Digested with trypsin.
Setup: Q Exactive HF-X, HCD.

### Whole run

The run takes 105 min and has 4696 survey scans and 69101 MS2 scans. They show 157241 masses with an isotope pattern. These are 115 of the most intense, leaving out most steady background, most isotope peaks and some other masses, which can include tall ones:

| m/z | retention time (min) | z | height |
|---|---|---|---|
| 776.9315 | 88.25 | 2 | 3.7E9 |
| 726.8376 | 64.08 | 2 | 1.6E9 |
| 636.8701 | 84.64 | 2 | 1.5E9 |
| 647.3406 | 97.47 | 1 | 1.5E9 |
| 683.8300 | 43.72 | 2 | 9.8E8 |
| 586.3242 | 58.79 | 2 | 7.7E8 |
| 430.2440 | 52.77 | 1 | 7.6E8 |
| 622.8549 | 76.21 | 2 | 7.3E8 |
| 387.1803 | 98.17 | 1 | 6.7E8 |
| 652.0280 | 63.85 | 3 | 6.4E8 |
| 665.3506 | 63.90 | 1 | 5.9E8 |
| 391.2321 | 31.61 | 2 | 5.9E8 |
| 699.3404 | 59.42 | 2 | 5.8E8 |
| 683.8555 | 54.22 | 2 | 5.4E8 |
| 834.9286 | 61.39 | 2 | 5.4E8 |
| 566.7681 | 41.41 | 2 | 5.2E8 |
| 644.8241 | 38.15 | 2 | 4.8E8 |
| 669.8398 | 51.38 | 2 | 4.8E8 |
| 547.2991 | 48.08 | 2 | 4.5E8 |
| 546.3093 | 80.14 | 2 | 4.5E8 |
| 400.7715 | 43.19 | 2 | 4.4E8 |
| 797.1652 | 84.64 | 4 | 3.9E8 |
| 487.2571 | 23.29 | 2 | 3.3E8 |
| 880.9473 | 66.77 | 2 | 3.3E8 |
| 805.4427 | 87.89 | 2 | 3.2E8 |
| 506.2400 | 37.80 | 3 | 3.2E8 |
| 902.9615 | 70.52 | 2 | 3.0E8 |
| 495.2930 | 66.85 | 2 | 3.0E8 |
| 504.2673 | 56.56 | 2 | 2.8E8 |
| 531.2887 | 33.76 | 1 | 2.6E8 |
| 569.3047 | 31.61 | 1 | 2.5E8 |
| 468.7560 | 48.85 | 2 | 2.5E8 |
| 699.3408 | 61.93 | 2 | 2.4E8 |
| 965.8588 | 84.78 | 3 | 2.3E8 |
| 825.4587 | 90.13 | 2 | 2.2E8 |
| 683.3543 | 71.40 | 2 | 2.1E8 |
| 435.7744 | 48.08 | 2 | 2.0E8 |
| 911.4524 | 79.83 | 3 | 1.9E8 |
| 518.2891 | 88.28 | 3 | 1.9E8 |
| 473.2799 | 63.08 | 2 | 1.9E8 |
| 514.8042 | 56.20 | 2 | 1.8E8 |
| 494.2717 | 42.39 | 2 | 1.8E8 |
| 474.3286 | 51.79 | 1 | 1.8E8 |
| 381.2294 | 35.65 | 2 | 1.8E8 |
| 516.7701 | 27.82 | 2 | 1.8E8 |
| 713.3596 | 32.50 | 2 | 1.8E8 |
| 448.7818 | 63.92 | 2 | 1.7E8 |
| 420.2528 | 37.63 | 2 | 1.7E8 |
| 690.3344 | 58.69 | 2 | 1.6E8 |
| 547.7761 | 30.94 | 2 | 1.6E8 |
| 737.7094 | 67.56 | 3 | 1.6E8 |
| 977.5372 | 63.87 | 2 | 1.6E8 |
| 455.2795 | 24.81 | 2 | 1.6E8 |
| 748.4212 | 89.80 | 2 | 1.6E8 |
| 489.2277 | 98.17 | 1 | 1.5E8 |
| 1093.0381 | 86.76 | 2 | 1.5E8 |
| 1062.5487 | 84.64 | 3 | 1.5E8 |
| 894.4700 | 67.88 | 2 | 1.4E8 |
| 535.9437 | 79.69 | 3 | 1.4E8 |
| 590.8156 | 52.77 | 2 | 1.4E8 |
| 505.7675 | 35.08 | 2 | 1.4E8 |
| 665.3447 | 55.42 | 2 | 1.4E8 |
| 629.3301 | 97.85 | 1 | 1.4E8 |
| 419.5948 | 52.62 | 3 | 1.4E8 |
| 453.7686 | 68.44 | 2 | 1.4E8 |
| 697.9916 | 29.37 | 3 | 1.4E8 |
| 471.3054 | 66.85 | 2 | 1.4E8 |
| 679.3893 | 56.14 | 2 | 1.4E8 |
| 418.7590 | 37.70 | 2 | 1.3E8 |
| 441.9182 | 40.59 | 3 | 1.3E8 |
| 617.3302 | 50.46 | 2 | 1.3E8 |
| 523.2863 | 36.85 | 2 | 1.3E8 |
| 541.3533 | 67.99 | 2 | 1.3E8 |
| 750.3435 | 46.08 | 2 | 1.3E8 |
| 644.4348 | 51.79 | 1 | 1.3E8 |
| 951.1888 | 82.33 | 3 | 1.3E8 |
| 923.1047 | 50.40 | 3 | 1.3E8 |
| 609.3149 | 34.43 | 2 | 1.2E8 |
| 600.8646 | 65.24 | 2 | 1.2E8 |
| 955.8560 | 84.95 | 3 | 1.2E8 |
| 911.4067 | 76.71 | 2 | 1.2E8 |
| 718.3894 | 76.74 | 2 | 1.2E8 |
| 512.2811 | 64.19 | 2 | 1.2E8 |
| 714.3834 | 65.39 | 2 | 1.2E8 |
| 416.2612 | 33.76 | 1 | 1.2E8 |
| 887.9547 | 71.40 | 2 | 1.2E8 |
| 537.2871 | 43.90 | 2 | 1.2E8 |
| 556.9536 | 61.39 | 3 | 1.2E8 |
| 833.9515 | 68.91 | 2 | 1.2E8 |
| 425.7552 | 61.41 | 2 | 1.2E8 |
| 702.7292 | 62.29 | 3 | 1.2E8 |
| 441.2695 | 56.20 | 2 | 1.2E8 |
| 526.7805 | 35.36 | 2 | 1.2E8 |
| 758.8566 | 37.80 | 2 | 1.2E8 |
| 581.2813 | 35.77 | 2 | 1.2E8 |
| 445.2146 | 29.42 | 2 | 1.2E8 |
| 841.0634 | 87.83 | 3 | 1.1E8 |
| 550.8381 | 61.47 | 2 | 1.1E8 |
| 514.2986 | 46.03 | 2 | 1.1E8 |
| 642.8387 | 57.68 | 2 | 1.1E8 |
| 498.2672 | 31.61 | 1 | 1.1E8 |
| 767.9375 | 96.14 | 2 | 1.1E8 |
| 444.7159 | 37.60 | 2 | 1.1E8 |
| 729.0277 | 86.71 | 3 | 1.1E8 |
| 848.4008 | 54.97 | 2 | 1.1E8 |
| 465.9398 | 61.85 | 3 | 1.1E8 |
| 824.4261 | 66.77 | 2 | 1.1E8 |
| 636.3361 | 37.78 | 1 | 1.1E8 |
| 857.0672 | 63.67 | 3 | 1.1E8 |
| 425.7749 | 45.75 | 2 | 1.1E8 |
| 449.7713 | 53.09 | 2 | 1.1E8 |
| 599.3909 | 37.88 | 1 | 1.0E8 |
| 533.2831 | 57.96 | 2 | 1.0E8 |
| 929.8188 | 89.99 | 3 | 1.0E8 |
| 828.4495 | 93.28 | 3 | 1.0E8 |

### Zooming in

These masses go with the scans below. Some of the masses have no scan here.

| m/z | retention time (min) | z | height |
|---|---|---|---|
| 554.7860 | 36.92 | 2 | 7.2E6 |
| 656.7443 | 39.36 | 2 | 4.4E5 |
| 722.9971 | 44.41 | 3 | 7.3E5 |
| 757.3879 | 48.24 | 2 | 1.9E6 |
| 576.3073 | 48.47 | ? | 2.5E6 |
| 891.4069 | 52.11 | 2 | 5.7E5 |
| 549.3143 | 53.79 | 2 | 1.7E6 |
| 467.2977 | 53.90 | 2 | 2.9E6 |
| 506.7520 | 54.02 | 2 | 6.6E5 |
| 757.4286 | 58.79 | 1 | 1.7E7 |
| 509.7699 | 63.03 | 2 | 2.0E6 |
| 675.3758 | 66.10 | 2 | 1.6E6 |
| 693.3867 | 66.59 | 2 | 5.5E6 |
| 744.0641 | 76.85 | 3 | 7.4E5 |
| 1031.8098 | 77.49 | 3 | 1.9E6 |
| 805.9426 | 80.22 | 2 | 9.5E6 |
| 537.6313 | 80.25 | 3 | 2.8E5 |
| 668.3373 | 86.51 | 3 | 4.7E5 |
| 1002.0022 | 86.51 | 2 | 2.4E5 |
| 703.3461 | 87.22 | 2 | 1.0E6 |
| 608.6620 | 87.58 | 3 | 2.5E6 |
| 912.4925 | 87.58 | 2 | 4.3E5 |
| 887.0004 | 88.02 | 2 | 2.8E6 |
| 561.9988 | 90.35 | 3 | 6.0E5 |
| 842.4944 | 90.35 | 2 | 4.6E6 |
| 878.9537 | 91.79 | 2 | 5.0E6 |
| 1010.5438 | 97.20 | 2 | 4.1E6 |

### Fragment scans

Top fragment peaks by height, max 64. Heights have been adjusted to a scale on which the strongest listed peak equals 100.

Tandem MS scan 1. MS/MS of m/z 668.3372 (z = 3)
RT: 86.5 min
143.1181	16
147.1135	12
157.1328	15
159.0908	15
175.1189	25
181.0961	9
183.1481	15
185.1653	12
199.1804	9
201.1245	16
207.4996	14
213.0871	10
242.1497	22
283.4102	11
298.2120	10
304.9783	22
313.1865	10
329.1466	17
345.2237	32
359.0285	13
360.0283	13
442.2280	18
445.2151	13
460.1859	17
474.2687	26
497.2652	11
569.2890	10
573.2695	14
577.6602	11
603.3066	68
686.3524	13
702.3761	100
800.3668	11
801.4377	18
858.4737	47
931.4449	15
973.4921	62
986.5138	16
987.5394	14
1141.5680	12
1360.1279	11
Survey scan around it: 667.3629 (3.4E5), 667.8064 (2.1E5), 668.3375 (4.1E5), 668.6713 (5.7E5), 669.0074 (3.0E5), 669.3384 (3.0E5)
Explained peaks: y1 +R (175.1189); y3 +GL (345.2237); y4 +E (474.2687); y5 +E (603.3066); y6 +V (702.3761); y7 +V (801.4377); y8 +G (858.4737); y9 +D (973.4921); b2 +LQ (242.1497); b3 +A (313.1865); b4 +E (442.2280); b5 +M (573.2695); b6 +I (686.3524); b7-NH3 (800.3668); internal-QAE (329.1466); internal-QAEM (460.1859)
Possible sequences:
1. LQAEMIMGGVDGVVEEGLR (0.99)

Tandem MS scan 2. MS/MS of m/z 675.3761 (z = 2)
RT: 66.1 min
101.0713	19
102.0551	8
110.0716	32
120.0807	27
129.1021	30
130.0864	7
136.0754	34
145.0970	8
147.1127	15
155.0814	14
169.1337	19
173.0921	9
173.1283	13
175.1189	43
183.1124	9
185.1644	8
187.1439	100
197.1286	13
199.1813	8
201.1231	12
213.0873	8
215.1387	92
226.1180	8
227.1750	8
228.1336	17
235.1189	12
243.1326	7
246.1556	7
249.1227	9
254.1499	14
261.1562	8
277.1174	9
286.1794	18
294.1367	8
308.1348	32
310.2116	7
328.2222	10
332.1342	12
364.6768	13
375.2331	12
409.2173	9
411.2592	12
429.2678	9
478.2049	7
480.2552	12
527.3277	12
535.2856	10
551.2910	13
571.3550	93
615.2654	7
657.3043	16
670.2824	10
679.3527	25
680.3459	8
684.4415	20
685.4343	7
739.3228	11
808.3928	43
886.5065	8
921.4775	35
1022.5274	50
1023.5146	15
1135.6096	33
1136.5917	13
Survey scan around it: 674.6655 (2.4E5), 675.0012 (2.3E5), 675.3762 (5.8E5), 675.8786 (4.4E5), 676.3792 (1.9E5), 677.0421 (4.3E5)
Explained peaks: y1 +R (175.1189); y2 +A (246.1556); y3 +Y (409.2173); y4 +A (480.2552); y5 +A (551.2910); y6 +Q (679.3527); y7 +E (808.3928); y8 +L (921.4775); y9 +T (1022.5274); y10 +L (1135.6096); b2 +TL (215.1387); b3 +L (328.2222); b4 +T (429.2678); b2-H2O (197.1286); b3-H2O (310.2116); b4-H2O (411.2592); a2 (187.1439); internal-LL-CO (199.1813); internal-LL (227.1750); internal-LE (243.1326); immonium Q (101.0713); immonium E (102.0551); immonium Y (136.0754)
Possible sequences:
1. TLLTLEQAAYAR (0.99)

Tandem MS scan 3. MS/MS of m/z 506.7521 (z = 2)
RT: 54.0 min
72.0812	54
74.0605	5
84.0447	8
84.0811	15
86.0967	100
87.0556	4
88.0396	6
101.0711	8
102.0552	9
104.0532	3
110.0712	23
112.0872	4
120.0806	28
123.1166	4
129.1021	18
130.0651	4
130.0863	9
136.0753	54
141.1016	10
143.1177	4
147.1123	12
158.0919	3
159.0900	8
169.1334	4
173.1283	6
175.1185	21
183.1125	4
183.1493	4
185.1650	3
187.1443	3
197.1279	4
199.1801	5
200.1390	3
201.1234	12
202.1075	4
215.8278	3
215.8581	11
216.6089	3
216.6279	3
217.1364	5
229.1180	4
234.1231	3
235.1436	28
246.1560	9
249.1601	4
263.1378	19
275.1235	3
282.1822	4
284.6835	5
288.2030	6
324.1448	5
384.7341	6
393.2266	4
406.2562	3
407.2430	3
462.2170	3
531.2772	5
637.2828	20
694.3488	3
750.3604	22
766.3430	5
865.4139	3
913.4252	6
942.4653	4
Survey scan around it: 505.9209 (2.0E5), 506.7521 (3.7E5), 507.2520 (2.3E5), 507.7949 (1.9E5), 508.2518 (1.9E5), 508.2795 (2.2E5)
Explained peaks: y1 +R (175.1185); y2 +A (246.1560); y5 +MME (637.2828); y6 +I (750.3604); y7 +Y (913.4252); b2 +VY (263.1378); y1-NH3 (158.0919); a2 (235.1436); immonium V (72.0812); immonium E-H2O (84.0447); immonium L/I (86.0967); immonium E (102.0552); immonium M (104.0532); immonium R-NH3 (112.0872); immonium Y (136.0753)
Possible sequences:
1. VYIMMEAR (0.98)

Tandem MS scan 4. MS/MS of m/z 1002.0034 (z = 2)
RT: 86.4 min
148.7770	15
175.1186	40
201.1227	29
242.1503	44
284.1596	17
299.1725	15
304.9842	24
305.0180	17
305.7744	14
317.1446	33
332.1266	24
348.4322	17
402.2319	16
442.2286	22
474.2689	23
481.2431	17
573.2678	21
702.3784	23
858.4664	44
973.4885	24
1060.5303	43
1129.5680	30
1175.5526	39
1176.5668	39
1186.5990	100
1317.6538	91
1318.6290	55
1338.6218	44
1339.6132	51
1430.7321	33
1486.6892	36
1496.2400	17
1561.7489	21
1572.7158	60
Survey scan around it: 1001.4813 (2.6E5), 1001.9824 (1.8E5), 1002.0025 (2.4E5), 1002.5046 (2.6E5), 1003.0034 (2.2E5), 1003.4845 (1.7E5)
The same neutral mass as scan 1, in a different charge state and at about the same time. The peaks in common include that scan's b2, b4, b5, y1, y4, y6, y8 and y9.
Explained peaks: y1 +R (175.1186); y4 +EGL (474.2689); y6 +VE (702.3784); y8 +GV (858.4664); y9 +D (973.4885); y11 +GV (1129.5680); y12 +G (1186.5990); y13 +M (1317.6538); y14 +I (1430.7321); y15 +M (1561.7489); b2 +LQ (242.1503); b4 +AE (442.2286); b5 +M (573.2678); internal-AEM (332.1266)
Possible sequences:
1. LQAEMIMGGVDGVVEEGLR (0.99)

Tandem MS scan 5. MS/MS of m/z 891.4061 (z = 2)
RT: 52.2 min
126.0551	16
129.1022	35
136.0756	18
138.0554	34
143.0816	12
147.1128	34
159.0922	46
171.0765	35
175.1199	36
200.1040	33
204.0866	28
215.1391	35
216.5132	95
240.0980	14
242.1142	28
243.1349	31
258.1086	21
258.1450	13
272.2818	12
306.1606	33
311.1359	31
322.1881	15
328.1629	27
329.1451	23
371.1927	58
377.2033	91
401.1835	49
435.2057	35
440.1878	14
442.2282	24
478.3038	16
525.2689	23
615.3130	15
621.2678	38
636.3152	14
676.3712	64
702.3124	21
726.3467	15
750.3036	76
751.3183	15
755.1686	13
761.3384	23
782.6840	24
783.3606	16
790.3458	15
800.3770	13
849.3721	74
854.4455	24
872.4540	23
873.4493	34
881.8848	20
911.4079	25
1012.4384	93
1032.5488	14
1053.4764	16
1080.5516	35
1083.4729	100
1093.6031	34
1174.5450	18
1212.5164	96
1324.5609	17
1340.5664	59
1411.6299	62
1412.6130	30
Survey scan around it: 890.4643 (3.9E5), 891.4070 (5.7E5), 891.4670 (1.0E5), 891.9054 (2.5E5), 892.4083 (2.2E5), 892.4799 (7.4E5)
Explained peaks: y1 +R (175.1199); y2 +M (306.1606); y3 +E (435.2057); y5 +AD (621.2678); y6 +E (750.3036); y7 +V (849.3721); y8 +Y (1012.4384); y9 +A (1083.4729); y10 +E (1212.5164); y11 +Q (1340.5664); y12 +A (1411.6299); b2 +LE (243.1349); b3 +Q (371.1927); b4 +A (442.2282); y13-H2O^2 (761.3384); a2 (215.1391); internal-QA (200.1040); internal-EQ-H2O (240.0980); internal-EQ (258.1086); internal-EQA-H2O (311.1359); internal-QAQ (328.1629); internal-EQA (329.1451); immonium Y (136.0756)
Possible sequences:
1. LEQAQEAYVEADEMR (0.99)

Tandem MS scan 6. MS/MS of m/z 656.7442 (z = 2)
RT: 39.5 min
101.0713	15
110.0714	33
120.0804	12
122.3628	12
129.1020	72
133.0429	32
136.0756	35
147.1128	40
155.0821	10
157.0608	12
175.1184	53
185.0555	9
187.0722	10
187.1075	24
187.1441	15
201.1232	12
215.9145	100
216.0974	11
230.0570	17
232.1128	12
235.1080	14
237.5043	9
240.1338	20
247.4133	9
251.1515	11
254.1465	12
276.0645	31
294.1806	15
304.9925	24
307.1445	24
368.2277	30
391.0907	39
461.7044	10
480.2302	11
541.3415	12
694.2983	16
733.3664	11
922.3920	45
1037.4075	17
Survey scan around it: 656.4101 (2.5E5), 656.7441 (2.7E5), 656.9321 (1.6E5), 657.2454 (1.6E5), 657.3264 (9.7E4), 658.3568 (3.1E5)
Explained peaks: y1 +K (147.1128); y2 +C(+57.02) (307.1445); y5 +QC(+57.02)V (694.2983); y7 +PM (922.3920); y7^2 (461.7044); y8 +D (1037.4075); b2 +C(+57.02)D (276.0645); b3 +D (391.0907); y1-H2O (129.1020); a1 (133.0429); immonium Q (101.0713)
Possible sequences:
1. C(+57.02)DDPMQC(+57.02)VC(+57.02)K (0.99)

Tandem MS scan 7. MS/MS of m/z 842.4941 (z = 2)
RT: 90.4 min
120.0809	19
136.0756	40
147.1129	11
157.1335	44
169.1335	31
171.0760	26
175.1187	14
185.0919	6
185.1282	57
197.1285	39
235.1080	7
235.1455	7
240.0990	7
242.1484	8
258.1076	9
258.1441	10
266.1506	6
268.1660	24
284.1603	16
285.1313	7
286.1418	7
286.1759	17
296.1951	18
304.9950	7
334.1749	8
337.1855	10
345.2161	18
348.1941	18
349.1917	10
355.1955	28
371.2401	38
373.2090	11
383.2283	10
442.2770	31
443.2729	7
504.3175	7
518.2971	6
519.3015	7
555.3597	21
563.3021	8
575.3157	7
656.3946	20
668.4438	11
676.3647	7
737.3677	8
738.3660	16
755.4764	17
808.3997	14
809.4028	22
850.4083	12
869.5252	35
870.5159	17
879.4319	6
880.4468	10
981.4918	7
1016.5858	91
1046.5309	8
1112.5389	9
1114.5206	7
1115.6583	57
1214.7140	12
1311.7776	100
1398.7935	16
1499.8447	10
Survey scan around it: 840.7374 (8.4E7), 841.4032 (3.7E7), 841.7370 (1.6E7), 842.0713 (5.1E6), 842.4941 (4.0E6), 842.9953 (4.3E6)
Explained peaks: y1 +R (175.1187); y3 +PV (371.2401); y4 +A (442.2770); y5 +L (555.3597); y6 +L (668.4438); y7 +S (755.4764); y8 +N (869.5252); y9 +F (1016.5858); y10 +V (1115.6583); y11 +V (1214.7140); y12 +P (1311.7776); y12^2 (656.3946); y14 +TS (1499.8447); b2 +AL (185.1282); b3 +T (286.1759); b4 +S (373.2090); b3-H2O (268.1660); b4-H2O (355.1955); a2 (157.1335); internal-PV-CO (169.1335); internal-SP (185.0919); internal-PV (197.1285); internal-SPV-H2O (266.1506); internal-SPV (284.1603); internal-TSP (286.1418); internal-PVV (296.1951); internal-SPVV (383.2283); immonium F (120.0809)
Possible sequences:
1. ALTSPVVFNSLLAPVR (0.99)

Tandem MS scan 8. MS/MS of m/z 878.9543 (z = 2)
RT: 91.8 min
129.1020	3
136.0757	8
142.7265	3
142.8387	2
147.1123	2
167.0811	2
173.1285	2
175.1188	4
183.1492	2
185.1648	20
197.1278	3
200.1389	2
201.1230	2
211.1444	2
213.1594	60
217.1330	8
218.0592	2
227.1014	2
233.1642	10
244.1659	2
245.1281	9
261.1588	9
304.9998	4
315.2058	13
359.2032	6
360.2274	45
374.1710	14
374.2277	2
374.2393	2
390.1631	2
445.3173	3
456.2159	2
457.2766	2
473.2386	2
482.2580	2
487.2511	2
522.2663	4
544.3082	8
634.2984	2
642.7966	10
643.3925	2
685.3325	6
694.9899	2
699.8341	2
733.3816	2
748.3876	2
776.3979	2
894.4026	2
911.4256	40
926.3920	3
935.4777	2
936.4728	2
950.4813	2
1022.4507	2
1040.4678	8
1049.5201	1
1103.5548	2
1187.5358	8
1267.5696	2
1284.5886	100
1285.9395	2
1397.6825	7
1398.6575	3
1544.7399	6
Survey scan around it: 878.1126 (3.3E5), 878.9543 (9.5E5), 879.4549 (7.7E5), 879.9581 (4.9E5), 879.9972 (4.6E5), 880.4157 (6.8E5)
Explained peaks: y3 +RSP (359.2032); y4 +Y (522.2663); y5 +Y (685.3325); y7 +PE (911.4256); y7^2 (456.2159); y8 +E (1040.4678); y9 +F (1187.5358); y10 +P (1284.5886); y10^2 (642.7966); y11 +L (1397.6825); y12 +F (1544.7399); b2 +VL (213.1594); b3 +F (360.2274); y7-NH3 (894.4026); y8-H2O (1022.4507); y10-NH3 (1267.5696); a2 (185.1648); internal-LP-CO (183.1492); internal-LP (211.1444); internal-PF-CO (217.1330); internal-EP (227.1014); internal-LF-CO (233.1642); internal-PF (245.1281); internal-LF (261.1588); internal-PFE (374.1710); internal-PEY (390.1631); internal-LPFE (487.2511); immonium Y (136.0757)
Possible sequences:
1. VLFLPFEPEYYRSP (0.99)

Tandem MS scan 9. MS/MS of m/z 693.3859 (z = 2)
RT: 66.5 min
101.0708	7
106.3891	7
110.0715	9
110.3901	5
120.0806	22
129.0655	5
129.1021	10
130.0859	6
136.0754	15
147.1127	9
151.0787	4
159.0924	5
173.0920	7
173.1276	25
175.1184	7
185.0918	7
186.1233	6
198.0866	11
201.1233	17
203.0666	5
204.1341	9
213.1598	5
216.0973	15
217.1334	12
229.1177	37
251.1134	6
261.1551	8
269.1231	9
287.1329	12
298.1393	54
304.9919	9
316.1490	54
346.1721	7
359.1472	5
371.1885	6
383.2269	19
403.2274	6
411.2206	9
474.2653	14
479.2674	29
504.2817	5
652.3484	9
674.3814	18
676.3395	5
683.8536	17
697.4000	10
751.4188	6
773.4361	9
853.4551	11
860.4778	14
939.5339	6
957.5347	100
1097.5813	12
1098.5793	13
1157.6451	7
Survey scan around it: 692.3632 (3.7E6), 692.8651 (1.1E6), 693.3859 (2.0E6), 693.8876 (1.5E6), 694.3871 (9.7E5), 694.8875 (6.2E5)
Explained peaks: y1 +K (147.1127); y2 +G (204.1341); y3 +G (261.1551); y5 +NV (474.2653); y7 +SI (674.3814); y9 +SV (860.4778); y10 +P (957.5347); y10^2 (479.2674); y12 +SL (1157.6451); b2 +ID (229.1177); b3 +S (316.1490); y1-H2O (129.1021); y1-NH3 (130.0859); y2-H2O (186.1233); b3-H2O (298.1393); b4-H2O (411.2206); a2 (201.1233); internal-PS (185.0918); internal-DS (203.0666); internal-PSVS (371.1885)
Possible sequences:
1. IDSLPSVSINVGGK (0.99)

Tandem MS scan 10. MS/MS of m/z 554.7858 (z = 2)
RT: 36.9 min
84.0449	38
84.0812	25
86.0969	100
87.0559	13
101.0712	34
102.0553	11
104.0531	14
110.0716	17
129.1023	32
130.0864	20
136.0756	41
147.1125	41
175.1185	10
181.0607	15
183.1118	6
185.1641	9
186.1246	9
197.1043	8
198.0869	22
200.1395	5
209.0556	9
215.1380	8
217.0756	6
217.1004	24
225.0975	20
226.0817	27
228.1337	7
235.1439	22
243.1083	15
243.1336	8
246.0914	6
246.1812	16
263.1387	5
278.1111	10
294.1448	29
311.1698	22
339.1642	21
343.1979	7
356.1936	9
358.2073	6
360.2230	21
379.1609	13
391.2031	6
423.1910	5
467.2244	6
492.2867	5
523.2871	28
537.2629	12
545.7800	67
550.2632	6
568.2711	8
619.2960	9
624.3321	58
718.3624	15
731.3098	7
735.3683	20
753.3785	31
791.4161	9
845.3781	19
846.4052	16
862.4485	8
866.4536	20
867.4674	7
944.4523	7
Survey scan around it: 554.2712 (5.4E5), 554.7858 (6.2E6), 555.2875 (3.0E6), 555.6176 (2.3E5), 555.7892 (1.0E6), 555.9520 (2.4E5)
Explained peaks: y1 +K (147.1125); y2 +V (246.1812); y3 +N (360.2230); y4 +Y (523.2871); y5 +T (624.3321); y6 +E (753.3785); y7 +L (866.4536); b2 +QN (243.1083); b3 +L (356.1936); y1-H2O (129.1023); y1-NH3 (130.0864); y3-NH3 (343.1979); y6-H2O (735.3683); b2-H2O (225.0975); b2-NH3 (226.0817); b3-NH3 (339.1642); b4-H2O (467.2244); b5-H2O (568.2711); b7-H2O (845.3781); b8-H2O (944.4523); a1 (101.0712); p-H2O^2 (545.7800); internal-NL-CO (200.1395); internal-LE-CO (215.1380); internal-NL (228.1337); internal-LE (243.1336); internal-YN (278.1111); internal-TYN (379.1609); immonium E-H2O (84.0449); immonium K-NH3 (84.0812); immonium L/I (86.0969); immonium N (87.0559); immonium E (102.0553); immonium Y (136.0756)
Possible sequences:
1. QNLETYNVK (0.99)

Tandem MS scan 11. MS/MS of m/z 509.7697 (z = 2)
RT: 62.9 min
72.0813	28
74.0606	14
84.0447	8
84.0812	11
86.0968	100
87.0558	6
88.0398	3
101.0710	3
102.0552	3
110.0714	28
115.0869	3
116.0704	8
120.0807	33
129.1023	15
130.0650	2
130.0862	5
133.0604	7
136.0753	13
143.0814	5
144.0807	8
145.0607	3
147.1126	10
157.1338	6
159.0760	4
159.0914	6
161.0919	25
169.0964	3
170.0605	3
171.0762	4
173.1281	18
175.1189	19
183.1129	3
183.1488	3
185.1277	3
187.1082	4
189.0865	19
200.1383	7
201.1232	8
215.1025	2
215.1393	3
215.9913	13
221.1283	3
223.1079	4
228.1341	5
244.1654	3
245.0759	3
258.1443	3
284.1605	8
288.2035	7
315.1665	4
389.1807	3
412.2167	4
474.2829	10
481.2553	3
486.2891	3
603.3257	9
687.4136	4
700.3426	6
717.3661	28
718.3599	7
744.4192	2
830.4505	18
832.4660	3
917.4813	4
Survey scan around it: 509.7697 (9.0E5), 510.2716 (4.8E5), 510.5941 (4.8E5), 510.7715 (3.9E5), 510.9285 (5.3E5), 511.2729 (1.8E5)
Explained peaks: y1 +R (175.1189); y2 +L (288.2035); y3 +W (474.2829); y4 +E (603.3257); y5 +N (717.3661); y6 +L (830.4505); y7 +S (917.4813); b2 +TS (189.0865); y5-NH3 (700.3426); b2-H2O (171.0762); b3-H2O (284.1605); a1 (74.0606); a2 (161.0919); internal-SL-CO (173.1281); internal-SL-H2O (183.1129); internal-LN-CO (200.1383); internal-SL (201.1232); internal-LN (228.1341); internal-SLN (315.1665); immonium E-H2O (84.0447); immonium L/I (86.0968); immonium N (87.0558); immonium E (102.0552); immonium W (159.0914)
Possible sequences:
1. TSLNEWLR (0.99)

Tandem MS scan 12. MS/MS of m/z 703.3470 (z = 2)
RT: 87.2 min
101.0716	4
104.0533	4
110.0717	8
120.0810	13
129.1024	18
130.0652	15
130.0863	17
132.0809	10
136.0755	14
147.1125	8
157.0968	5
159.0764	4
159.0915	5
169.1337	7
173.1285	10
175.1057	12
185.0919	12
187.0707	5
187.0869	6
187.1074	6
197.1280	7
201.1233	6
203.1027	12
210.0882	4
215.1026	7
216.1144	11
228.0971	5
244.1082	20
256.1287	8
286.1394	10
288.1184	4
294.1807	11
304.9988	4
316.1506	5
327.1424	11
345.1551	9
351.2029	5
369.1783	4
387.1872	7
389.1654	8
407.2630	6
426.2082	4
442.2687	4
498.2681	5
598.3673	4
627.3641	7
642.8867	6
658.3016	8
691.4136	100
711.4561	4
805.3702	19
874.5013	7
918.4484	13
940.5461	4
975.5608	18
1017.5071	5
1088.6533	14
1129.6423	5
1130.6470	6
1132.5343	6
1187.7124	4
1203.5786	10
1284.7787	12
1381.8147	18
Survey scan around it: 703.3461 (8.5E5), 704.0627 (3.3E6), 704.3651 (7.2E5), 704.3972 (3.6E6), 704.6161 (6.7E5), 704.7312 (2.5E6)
Explained peaks: y1 +K (147.1125); y2 +F (294.1807); y3 +G (351.2029); y4 +F (498.2681); y5 +C(+57.02) (658.3016); y6 +F (805.3702); y7 +I (918.4484); y8 +V (1017.5071); y9 +D (1132.5343); y10 +A (1203.5786); b2 +TT (203.1027); b4 +AD (389.1654); y1-H2O (129.1024); y1-NH3 (130.0863); b2-H2O (185.0919); b3-H2O (256.1287); a2 (175.1057); internal-ADV (286.1394); internal-TAD (288.1184); internal-TADV (387.1872); immonium F (120.0810)
Possible sequences:
1. TTADVIFC(+57.02)FGFK (0.99)

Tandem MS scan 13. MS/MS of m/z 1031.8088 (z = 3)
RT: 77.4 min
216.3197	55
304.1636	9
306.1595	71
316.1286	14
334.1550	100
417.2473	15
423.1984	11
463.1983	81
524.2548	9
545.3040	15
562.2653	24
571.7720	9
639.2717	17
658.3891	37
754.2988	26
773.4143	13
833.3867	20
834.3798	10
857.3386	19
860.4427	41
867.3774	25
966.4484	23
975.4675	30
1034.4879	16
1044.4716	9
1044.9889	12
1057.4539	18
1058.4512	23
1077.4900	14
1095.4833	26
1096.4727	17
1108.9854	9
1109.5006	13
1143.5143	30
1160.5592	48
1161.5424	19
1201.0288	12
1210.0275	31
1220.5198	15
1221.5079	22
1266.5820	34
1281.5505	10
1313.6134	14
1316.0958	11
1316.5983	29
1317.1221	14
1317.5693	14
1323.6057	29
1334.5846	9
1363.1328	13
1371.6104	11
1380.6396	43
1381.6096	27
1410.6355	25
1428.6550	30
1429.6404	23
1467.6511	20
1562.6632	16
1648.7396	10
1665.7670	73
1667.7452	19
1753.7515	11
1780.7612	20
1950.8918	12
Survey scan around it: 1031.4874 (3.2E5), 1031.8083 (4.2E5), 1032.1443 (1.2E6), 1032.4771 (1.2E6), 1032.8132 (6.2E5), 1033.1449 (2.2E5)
Explained peaks: none made
Possible sequences: unassigned

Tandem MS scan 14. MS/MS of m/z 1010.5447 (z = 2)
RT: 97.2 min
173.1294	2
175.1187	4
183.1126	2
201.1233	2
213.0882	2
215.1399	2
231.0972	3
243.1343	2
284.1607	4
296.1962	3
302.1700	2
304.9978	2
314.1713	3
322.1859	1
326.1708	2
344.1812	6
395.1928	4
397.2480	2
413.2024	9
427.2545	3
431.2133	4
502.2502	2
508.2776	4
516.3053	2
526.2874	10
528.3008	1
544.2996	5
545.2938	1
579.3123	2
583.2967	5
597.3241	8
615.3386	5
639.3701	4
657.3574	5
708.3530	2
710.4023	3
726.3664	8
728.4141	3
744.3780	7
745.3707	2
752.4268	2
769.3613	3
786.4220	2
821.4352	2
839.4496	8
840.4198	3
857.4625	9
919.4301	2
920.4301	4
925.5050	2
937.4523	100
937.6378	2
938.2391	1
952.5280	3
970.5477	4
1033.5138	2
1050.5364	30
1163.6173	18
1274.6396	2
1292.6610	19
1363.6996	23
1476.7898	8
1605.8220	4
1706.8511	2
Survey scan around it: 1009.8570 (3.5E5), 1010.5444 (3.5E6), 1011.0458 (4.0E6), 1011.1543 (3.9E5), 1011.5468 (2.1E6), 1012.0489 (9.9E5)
Explained peaks: none made
Possible sequences: unidentified

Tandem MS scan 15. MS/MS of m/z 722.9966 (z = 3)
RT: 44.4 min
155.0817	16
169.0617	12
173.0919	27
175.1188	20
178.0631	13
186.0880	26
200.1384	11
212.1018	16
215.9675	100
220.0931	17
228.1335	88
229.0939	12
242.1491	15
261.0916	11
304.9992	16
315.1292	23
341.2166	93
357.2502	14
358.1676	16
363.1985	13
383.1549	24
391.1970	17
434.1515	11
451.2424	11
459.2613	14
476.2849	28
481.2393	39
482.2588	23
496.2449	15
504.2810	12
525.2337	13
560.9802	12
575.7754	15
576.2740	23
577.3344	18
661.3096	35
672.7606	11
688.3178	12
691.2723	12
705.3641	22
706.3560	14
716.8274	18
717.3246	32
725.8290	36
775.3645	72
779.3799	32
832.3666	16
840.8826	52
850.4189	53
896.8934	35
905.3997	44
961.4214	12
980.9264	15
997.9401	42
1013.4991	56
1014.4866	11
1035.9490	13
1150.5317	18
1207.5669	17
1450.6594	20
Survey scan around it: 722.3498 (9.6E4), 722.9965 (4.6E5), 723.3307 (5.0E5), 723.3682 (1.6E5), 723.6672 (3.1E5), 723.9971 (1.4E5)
Explained peaks: y1 +R (175.1188); y3 +TS (363.1985); y4 +I (476.2849); y5 +T (577.3344); y7 +SD (779.3799); y8 +A (850.4189); y9 +Y (1013.4991); y10 +H (1150.5317); y10^2 (575.7754); y11 +G (1207.5669); y12^2 +N (661.3096); y13 +E (1450.6594); y13^2 (725.8290); y14^2 +V (775.3645); y15^2 +M (840.8826); y16^2 +Q(+0.98) (905.3997); y18^2 +GQ (997.9401); b2 +AT (173.0919); b4 +GQ (358.1676); b7 +Q(+0.98)MV (717.3246); y4-NH3 (459.2613); y13-H2O^2 (716.8274); y15-NH3^2 (832.3666); y16-NH3^2 (896.8934); b2-H2O (155.0817); b3-H2O (212.1018); internal-GQ (186.0880); internal-Q(+0.98)M (261.0916); internal-GQQ(+0.98) (315.1292)
Possible sequences:
1. ATGQQ(+0.98)MVENGHYASDTITSR (0.95)

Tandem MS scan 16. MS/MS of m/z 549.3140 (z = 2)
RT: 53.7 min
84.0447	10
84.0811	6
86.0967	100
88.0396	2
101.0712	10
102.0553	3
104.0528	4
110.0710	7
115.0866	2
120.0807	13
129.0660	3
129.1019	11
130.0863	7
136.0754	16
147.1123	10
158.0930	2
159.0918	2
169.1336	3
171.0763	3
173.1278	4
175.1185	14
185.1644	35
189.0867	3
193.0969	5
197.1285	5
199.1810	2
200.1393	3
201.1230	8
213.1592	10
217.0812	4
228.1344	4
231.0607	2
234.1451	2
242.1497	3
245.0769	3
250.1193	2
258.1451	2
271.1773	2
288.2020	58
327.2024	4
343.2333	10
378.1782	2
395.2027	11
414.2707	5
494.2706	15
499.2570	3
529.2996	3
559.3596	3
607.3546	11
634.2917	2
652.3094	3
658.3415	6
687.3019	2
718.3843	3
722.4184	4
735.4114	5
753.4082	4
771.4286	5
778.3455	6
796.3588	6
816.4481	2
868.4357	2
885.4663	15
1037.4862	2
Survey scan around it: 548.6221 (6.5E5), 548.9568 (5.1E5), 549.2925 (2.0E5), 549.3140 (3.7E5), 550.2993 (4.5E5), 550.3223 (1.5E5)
Explained peaks: y1 +K (147.1123); y3 +PV (343.2333); y4 +A (414.2707); y5 +D (529.2996); y6 +E (658.3415); y7 +L (771.4286); y8 +N (885.4663); b2 +VI (213.1592); b3 +N (327.2024); y1-H2O (129.1019); y1-NH3 (130.0863); y7-H2O (753.4082); y8-NH3 (868.4357); a2 (185.1644); internal-PV-CO (169.1336); internal-PV (197.1285); internal-IN-CO (200.1393); internal-ED-CO (217.0812); internal-IN (228.1344); internal-ED (245.0769); immonium E-H2O (84.0447); immonium K-NH3 (84.0811); immonium L/I (86.0967); immonium D (88.0396); immonium E (102.0553)
Possible sequences:
1. VINLEDAPVK (0.99)

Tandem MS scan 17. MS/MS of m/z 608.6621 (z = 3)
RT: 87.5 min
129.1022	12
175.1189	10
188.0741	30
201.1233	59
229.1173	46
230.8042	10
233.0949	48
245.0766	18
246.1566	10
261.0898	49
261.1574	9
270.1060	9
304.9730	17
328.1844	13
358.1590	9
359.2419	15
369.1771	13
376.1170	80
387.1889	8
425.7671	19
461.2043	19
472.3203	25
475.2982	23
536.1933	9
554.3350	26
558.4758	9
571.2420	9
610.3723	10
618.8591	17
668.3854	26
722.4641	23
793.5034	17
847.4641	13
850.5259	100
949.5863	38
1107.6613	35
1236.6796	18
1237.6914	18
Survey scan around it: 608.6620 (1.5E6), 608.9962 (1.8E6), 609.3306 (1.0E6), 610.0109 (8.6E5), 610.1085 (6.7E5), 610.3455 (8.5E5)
Explained peaks: y1 +R (175.1189); y2 +A (246.1566); y3 +L (359.2419); y4 +I (472.3203); y6 +LH (722.4641); y7 +A (793.5034); y8 +G (850.5259); y8^2 (425.7671); y9 +V (949.5863); y9^2 (475.2982); y11 +GT (1107.6613); y11^2 (554.3350); y12^2 +E (618.8591); y13^2 +V (668.3854); b2 +ME (261.0898); b3 +D (376.1170); a2 (233.0949); internal-TV (201.1233); internal-DI (229.1173); internal-ED (245.0766); internal-DIV (328.1844); internal-EDI (358.1590); internal-VEGT (387.1889)
Possible sequences:
1. MEDIVEGTVGALHILAR (0.99)

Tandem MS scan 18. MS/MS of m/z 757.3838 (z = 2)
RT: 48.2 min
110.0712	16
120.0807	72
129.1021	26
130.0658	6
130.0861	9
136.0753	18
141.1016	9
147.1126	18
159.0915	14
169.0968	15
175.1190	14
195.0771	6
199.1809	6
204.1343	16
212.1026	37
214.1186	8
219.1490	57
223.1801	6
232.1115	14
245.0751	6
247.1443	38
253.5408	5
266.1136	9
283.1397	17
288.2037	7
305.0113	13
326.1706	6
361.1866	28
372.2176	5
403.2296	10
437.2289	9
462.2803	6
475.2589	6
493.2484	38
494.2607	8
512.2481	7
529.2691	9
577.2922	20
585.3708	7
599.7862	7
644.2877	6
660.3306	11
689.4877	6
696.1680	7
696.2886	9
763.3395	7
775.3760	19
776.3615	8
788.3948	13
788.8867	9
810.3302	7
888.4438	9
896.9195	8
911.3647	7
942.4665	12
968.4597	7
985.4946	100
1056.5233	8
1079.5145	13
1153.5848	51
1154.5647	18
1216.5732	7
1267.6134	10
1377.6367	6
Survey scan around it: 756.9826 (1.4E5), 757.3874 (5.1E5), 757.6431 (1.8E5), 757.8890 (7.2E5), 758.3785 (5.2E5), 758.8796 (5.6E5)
Explained peaks: y1 +K (147.1126); y2 +G (204.1343); y4 +AQ (403.2296); y6 +EQ (660.3306); y8 +ID (888.4438); y9 +P (985.4946); y9^2 (493.2484); y10 +A (1056.5233); y11 +P (1153.5848); y11^2 (577.2922); b2 +FV (247.1443); b3 +N (361.1866); y1-H2O (129.1021); y1-NH3 (130.0861); y9-NH3 (968.4597); b5-NH3 (512.2481); a2 (219.1490); internal-PA-CO (141.1016); internal-PA (169.0968); internal-NP (212.1026); internal-VN (214.1186); internal-DE (245.0751); internal-NPA (283.1397); internal-PID (326.1706); internal-PAPID (494.2607); immonium F (120.0807)
Possible sequences:
1. FVNPAPIDEQAQGK (0.99)

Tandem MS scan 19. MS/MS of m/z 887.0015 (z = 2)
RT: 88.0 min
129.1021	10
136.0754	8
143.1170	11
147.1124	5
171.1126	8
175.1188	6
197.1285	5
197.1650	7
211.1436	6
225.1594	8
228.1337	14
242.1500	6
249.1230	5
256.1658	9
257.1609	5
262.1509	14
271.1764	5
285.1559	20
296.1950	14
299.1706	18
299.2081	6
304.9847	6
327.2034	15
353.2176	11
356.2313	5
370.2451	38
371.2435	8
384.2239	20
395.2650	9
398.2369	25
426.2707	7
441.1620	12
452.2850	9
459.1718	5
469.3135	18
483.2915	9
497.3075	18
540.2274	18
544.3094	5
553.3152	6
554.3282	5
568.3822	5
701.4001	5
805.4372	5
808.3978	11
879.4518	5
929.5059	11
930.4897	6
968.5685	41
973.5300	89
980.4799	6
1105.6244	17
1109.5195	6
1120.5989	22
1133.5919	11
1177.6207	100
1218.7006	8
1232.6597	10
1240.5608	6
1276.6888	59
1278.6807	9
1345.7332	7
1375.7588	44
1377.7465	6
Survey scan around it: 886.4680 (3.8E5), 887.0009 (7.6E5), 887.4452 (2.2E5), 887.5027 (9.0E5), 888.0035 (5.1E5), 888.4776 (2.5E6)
Explained peaks: y1 +R (175.1188); y2 +S (262.1509); y7 (805.4372); y9 +PA (973.5300); y10 +F (1120.5989); y11 +G (1177.6207); y12 +V (1276.6888); y13 +V (1375.7588); b2 +GI (171.1126); b3 +A (242.1500); b4 +G (299.1706); b5 +V (398.2369); b6 +V (497.3075); a2 (143.1170); a4 (271.1764); a5 (370.2451); a6 (469.3135); internal-AGV (228.1337); internal-GVV (256.1658); internal-AGVV (327.2034)
Possible sequences:
1. GIAGVVVGFPATSILESR (0.99)

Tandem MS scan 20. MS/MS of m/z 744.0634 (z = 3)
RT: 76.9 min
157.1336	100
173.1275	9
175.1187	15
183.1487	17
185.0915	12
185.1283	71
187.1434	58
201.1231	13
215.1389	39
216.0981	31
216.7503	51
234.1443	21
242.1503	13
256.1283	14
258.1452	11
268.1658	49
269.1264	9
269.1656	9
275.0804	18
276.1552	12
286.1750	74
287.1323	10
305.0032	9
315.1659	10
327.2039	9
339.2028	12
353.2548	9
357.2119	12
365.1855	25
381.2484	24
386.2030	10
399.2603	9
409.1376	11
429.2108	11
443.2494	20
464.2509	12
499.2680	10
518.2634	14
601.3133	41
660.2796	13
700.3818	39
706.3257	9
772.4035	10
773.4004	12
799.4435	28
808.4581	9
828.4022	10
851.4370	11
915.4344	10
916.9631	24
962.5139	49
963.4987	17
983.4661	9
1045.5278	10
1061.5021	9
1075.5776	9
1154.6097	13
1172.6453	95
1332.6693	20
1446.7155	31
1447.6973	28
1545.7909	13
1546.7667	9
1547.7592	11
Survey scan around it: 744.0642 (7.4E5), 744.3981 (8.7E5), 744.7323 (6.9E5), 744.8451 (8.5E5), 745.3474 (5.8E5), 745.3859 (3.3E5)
Explained peaks: y2 +SK (234.1443); y3 +M (365.1855); y4 +V (464.2509); y5 +H (601.3133); y6 +V (700.3818); y7 +V (799.4435); y8 +Y (962.5139); y9 +L (1075.5776); y10 +P (1172.6453); y11 +C(+57.02) (1332.6693); y12 +N (1446.7155); y13 +V (1545.7909); y13^2 (773.4004); b2 +AI (185.1283); b3 +T (286.1750); b4 +I (399.2603); b3-H2O (268.1658); b4-H2O (381.2484); a2 (157.1336); internal-IT-CO (187.1434); internal-IT (215.1389); internal-SQ (216.0981); internal-ASQ-H2O (269.1264); internal-NC(+57.02) (275.0804); internal-ASQ (287.1323); internal-SQV (315.1659); internal-ASQV (386.2030); internal-SQVN (429.2108); internal-YVVH (499.2680)
Possible sequences:
1. AITIASQVNC(+57.02)PLYVVHVMSK (0.99)

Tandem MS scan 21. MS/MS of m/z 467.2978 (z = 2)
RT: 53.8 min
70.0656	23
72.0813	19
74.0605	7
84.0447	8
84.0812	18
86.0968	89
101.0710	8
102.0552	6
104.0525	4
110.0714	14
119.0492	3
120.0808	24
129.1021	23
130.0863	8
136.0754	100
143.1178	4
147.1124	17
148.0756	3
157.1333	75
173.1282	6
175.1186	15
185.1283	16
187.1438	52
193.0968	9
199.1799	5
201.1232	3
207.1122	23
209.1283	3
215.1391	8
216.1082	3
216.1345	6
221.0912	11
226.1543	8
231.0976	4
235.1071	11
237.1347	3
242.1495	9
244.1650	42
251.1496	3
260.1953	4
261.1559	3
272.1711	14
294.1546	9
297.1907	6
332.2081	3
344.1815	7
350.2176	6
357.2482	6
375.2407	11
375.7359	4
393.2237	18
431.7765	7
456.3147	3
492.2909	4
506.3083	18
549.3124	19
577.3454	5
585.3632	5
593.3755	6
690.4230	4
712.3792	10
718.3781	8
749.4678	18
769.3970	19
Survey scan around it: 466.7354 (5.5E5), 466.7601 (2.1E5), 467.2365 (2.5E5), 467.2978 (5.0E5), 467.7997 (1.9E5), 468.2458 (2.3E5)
Explained peaks: y1 +K (147.1124); y2 +P (244.1650); y3 +L (357.2482); y4 +V (456.3147); y5 +H (593.3755); y5^2 (297.1907); y7 +GV (749.4678); y7^2 (375.2407); y8^2 +I (431.7765); b2 +AI (185.1283); b3 +G (242.1495); b6 +VHV (577.3454); b7 +L (690.4230); y1-H2O (129.1021); y1-NH3 (130.0863); y2-H2O (226.1543); a2 (157.1333); internal-VH (237.1347); internal-GVH (294.1546); internal-HVL (350.2176); internal-GVHV (393.2237); immonium P (70.0656); immonium V (72.0813); immonium K-NH3 (84.0812); immonium L/I (86.0968); immonium H (110.0714)
Possible sequences:
1. AIGVHVLPK (0.99)

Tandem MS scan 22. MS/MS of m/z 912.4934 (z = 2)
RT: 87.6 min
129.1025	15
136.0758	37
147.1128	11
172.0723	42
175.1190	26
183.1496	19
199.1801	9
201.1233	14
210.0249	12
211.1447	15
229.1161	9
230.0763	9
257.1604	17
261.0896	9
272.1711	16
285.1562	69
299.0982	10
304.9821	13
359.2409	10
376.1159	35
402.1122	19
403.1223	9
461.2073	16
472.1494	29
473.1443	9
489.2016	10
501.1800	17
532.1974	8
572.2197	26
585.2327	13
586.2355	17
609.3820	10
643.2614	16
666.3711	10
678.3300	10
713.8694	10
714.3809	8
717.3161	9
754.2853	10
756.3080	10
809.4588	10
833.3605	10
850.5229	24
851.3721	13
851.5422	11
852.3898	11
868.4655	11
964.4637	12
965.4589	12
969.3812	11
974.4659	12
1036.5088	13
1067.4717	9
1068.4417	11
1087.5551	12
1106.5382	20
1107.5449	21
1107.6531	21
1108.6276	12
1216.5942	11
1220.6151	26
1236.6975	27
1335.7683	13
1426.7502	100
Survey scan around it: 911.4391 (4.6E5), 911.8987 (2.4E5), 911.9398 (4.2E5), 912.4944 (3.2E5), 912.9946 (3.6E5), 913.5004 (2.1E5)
Same neutral mass as scan 17, at another charge and at about the same time. Shared peaks include scan 17's b2, b3, y1, y3, y8 and y11.
Explained peaks: y1 +R (175.1190); y3 +LA (359.2409); y5 +HI (609.3820); y8 +GAL (850.5229); y11 +GTV (1107.6531); y12 +E (1236.6975); y13 +V (1335.7683); b2 +ME (261.0896); b3 +D (376.1159); b4 +I (489.2016); b6 +VE (717.3161); a4 (461.2073)
Possible sequences:
1. MEDIVEGTVGALHILAR (0.99)

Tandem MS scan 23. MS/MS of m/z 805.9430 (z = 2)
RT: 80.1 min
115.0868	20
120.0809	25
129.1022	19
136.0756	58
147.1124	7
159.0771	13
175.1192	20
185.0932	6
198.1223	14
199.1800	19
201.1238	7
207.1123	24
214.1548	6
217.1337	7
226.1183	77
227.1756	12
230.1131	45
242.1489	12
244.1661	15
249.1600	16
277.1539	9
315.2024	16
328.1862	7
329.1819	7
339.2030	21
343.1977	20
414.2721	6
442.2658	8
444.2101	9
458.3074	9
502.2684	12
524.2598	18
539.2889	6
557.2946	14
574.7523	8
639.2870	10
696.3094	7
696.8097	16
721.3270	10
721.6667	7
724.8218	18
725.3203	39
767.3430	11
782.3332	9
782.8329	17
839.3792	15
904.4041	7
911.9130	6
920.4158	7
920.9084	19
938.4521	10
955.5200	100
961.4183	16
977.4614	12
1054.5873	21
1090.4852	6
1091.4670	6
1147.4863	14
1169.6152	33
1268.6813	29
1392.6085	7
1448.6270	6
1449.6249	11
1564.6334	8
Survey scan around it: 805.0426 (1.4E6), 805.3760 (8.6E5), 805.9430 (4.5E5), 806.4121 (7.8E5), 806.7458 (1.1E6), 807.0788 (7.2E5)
Explained peaks: y1 +R (175.1192); y4 +ILG (458.3074); y9 (955.5200); y10 +V (1054.5873); y11 +D (1169.6152); y12 +V (1268.6813); b2 +TG (159.0771); b3 +A (230.1131); b4 +I (343.1977); b5 +V (442.2658); b6 +D (557.2946); a4 (315.2024); a5 (414.2721); internal-GAI (242.1489); internal-IVD (328.1862)
Possible sequences:
1. TGAIVDVPVGEDILGR (0.99)

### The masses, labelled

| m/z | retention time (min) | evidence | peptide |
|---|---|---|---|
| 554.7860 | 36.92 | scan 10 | QNLETYNVK |
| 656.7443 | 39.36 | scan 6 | C(+57.02)DDPMQC(+57.02)VC(+57.02)K |
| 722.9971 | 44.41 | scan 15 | ATGQQ(+0.98)MVENGHYASDTITSR |
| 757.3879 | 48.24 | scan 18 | FVNPAPIDEQAQGK |
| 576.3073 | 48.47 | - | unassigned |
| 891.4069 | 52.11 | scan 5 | LEQAQEAYVEADEMR |
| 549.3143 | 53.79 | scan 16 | VINLEDAPVK |
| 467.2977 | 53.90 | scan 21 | AIGVHVLPK |
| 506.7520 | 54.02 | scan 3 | VYIMMEAR |
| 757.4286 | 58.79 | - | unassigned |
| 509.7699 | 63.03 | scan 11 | TSLNEWLR |
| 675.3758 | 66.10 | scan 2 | TLLTLEQAAYAR |
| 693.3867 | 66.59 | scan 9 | IDSLPSVSINVGGK |
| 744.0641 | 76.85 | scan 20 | AITIASQVNC(+57.02)PLYVVHVMSK |
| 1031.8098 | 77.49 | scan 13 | unassigned |
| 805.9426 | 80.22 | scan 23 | TGAIVDVPVGEDILGR |
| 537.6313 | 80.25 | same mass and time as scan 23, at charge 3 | TGAIVDVPVGEDILGR |
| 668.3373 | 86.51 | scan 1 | LQAEMIMGGVDGVVEEGLR |
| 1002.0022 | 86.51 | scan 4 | LQAEMIMGGVDGVVEEGLR |
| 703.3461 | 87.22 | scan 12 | TTADVIFC(+57.02)FGFK |
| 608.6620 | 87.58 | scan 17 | MEDIVEGTVGALHILAR |
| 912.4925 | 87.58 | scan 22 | MEDIVEGTVGALHILAR |
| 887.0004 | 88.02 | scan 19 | GIAGVVVGFPATSILESR |
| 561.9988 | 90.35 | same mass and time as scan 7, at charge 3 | ALTSPVVFNSLLAPVR |
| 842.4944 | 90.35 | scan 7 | ALTSPVVFNSLLAPVR |
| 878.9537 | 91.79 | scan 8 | VLFLPFEPEYYRSP |
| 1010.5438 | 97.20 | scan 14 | unassigned |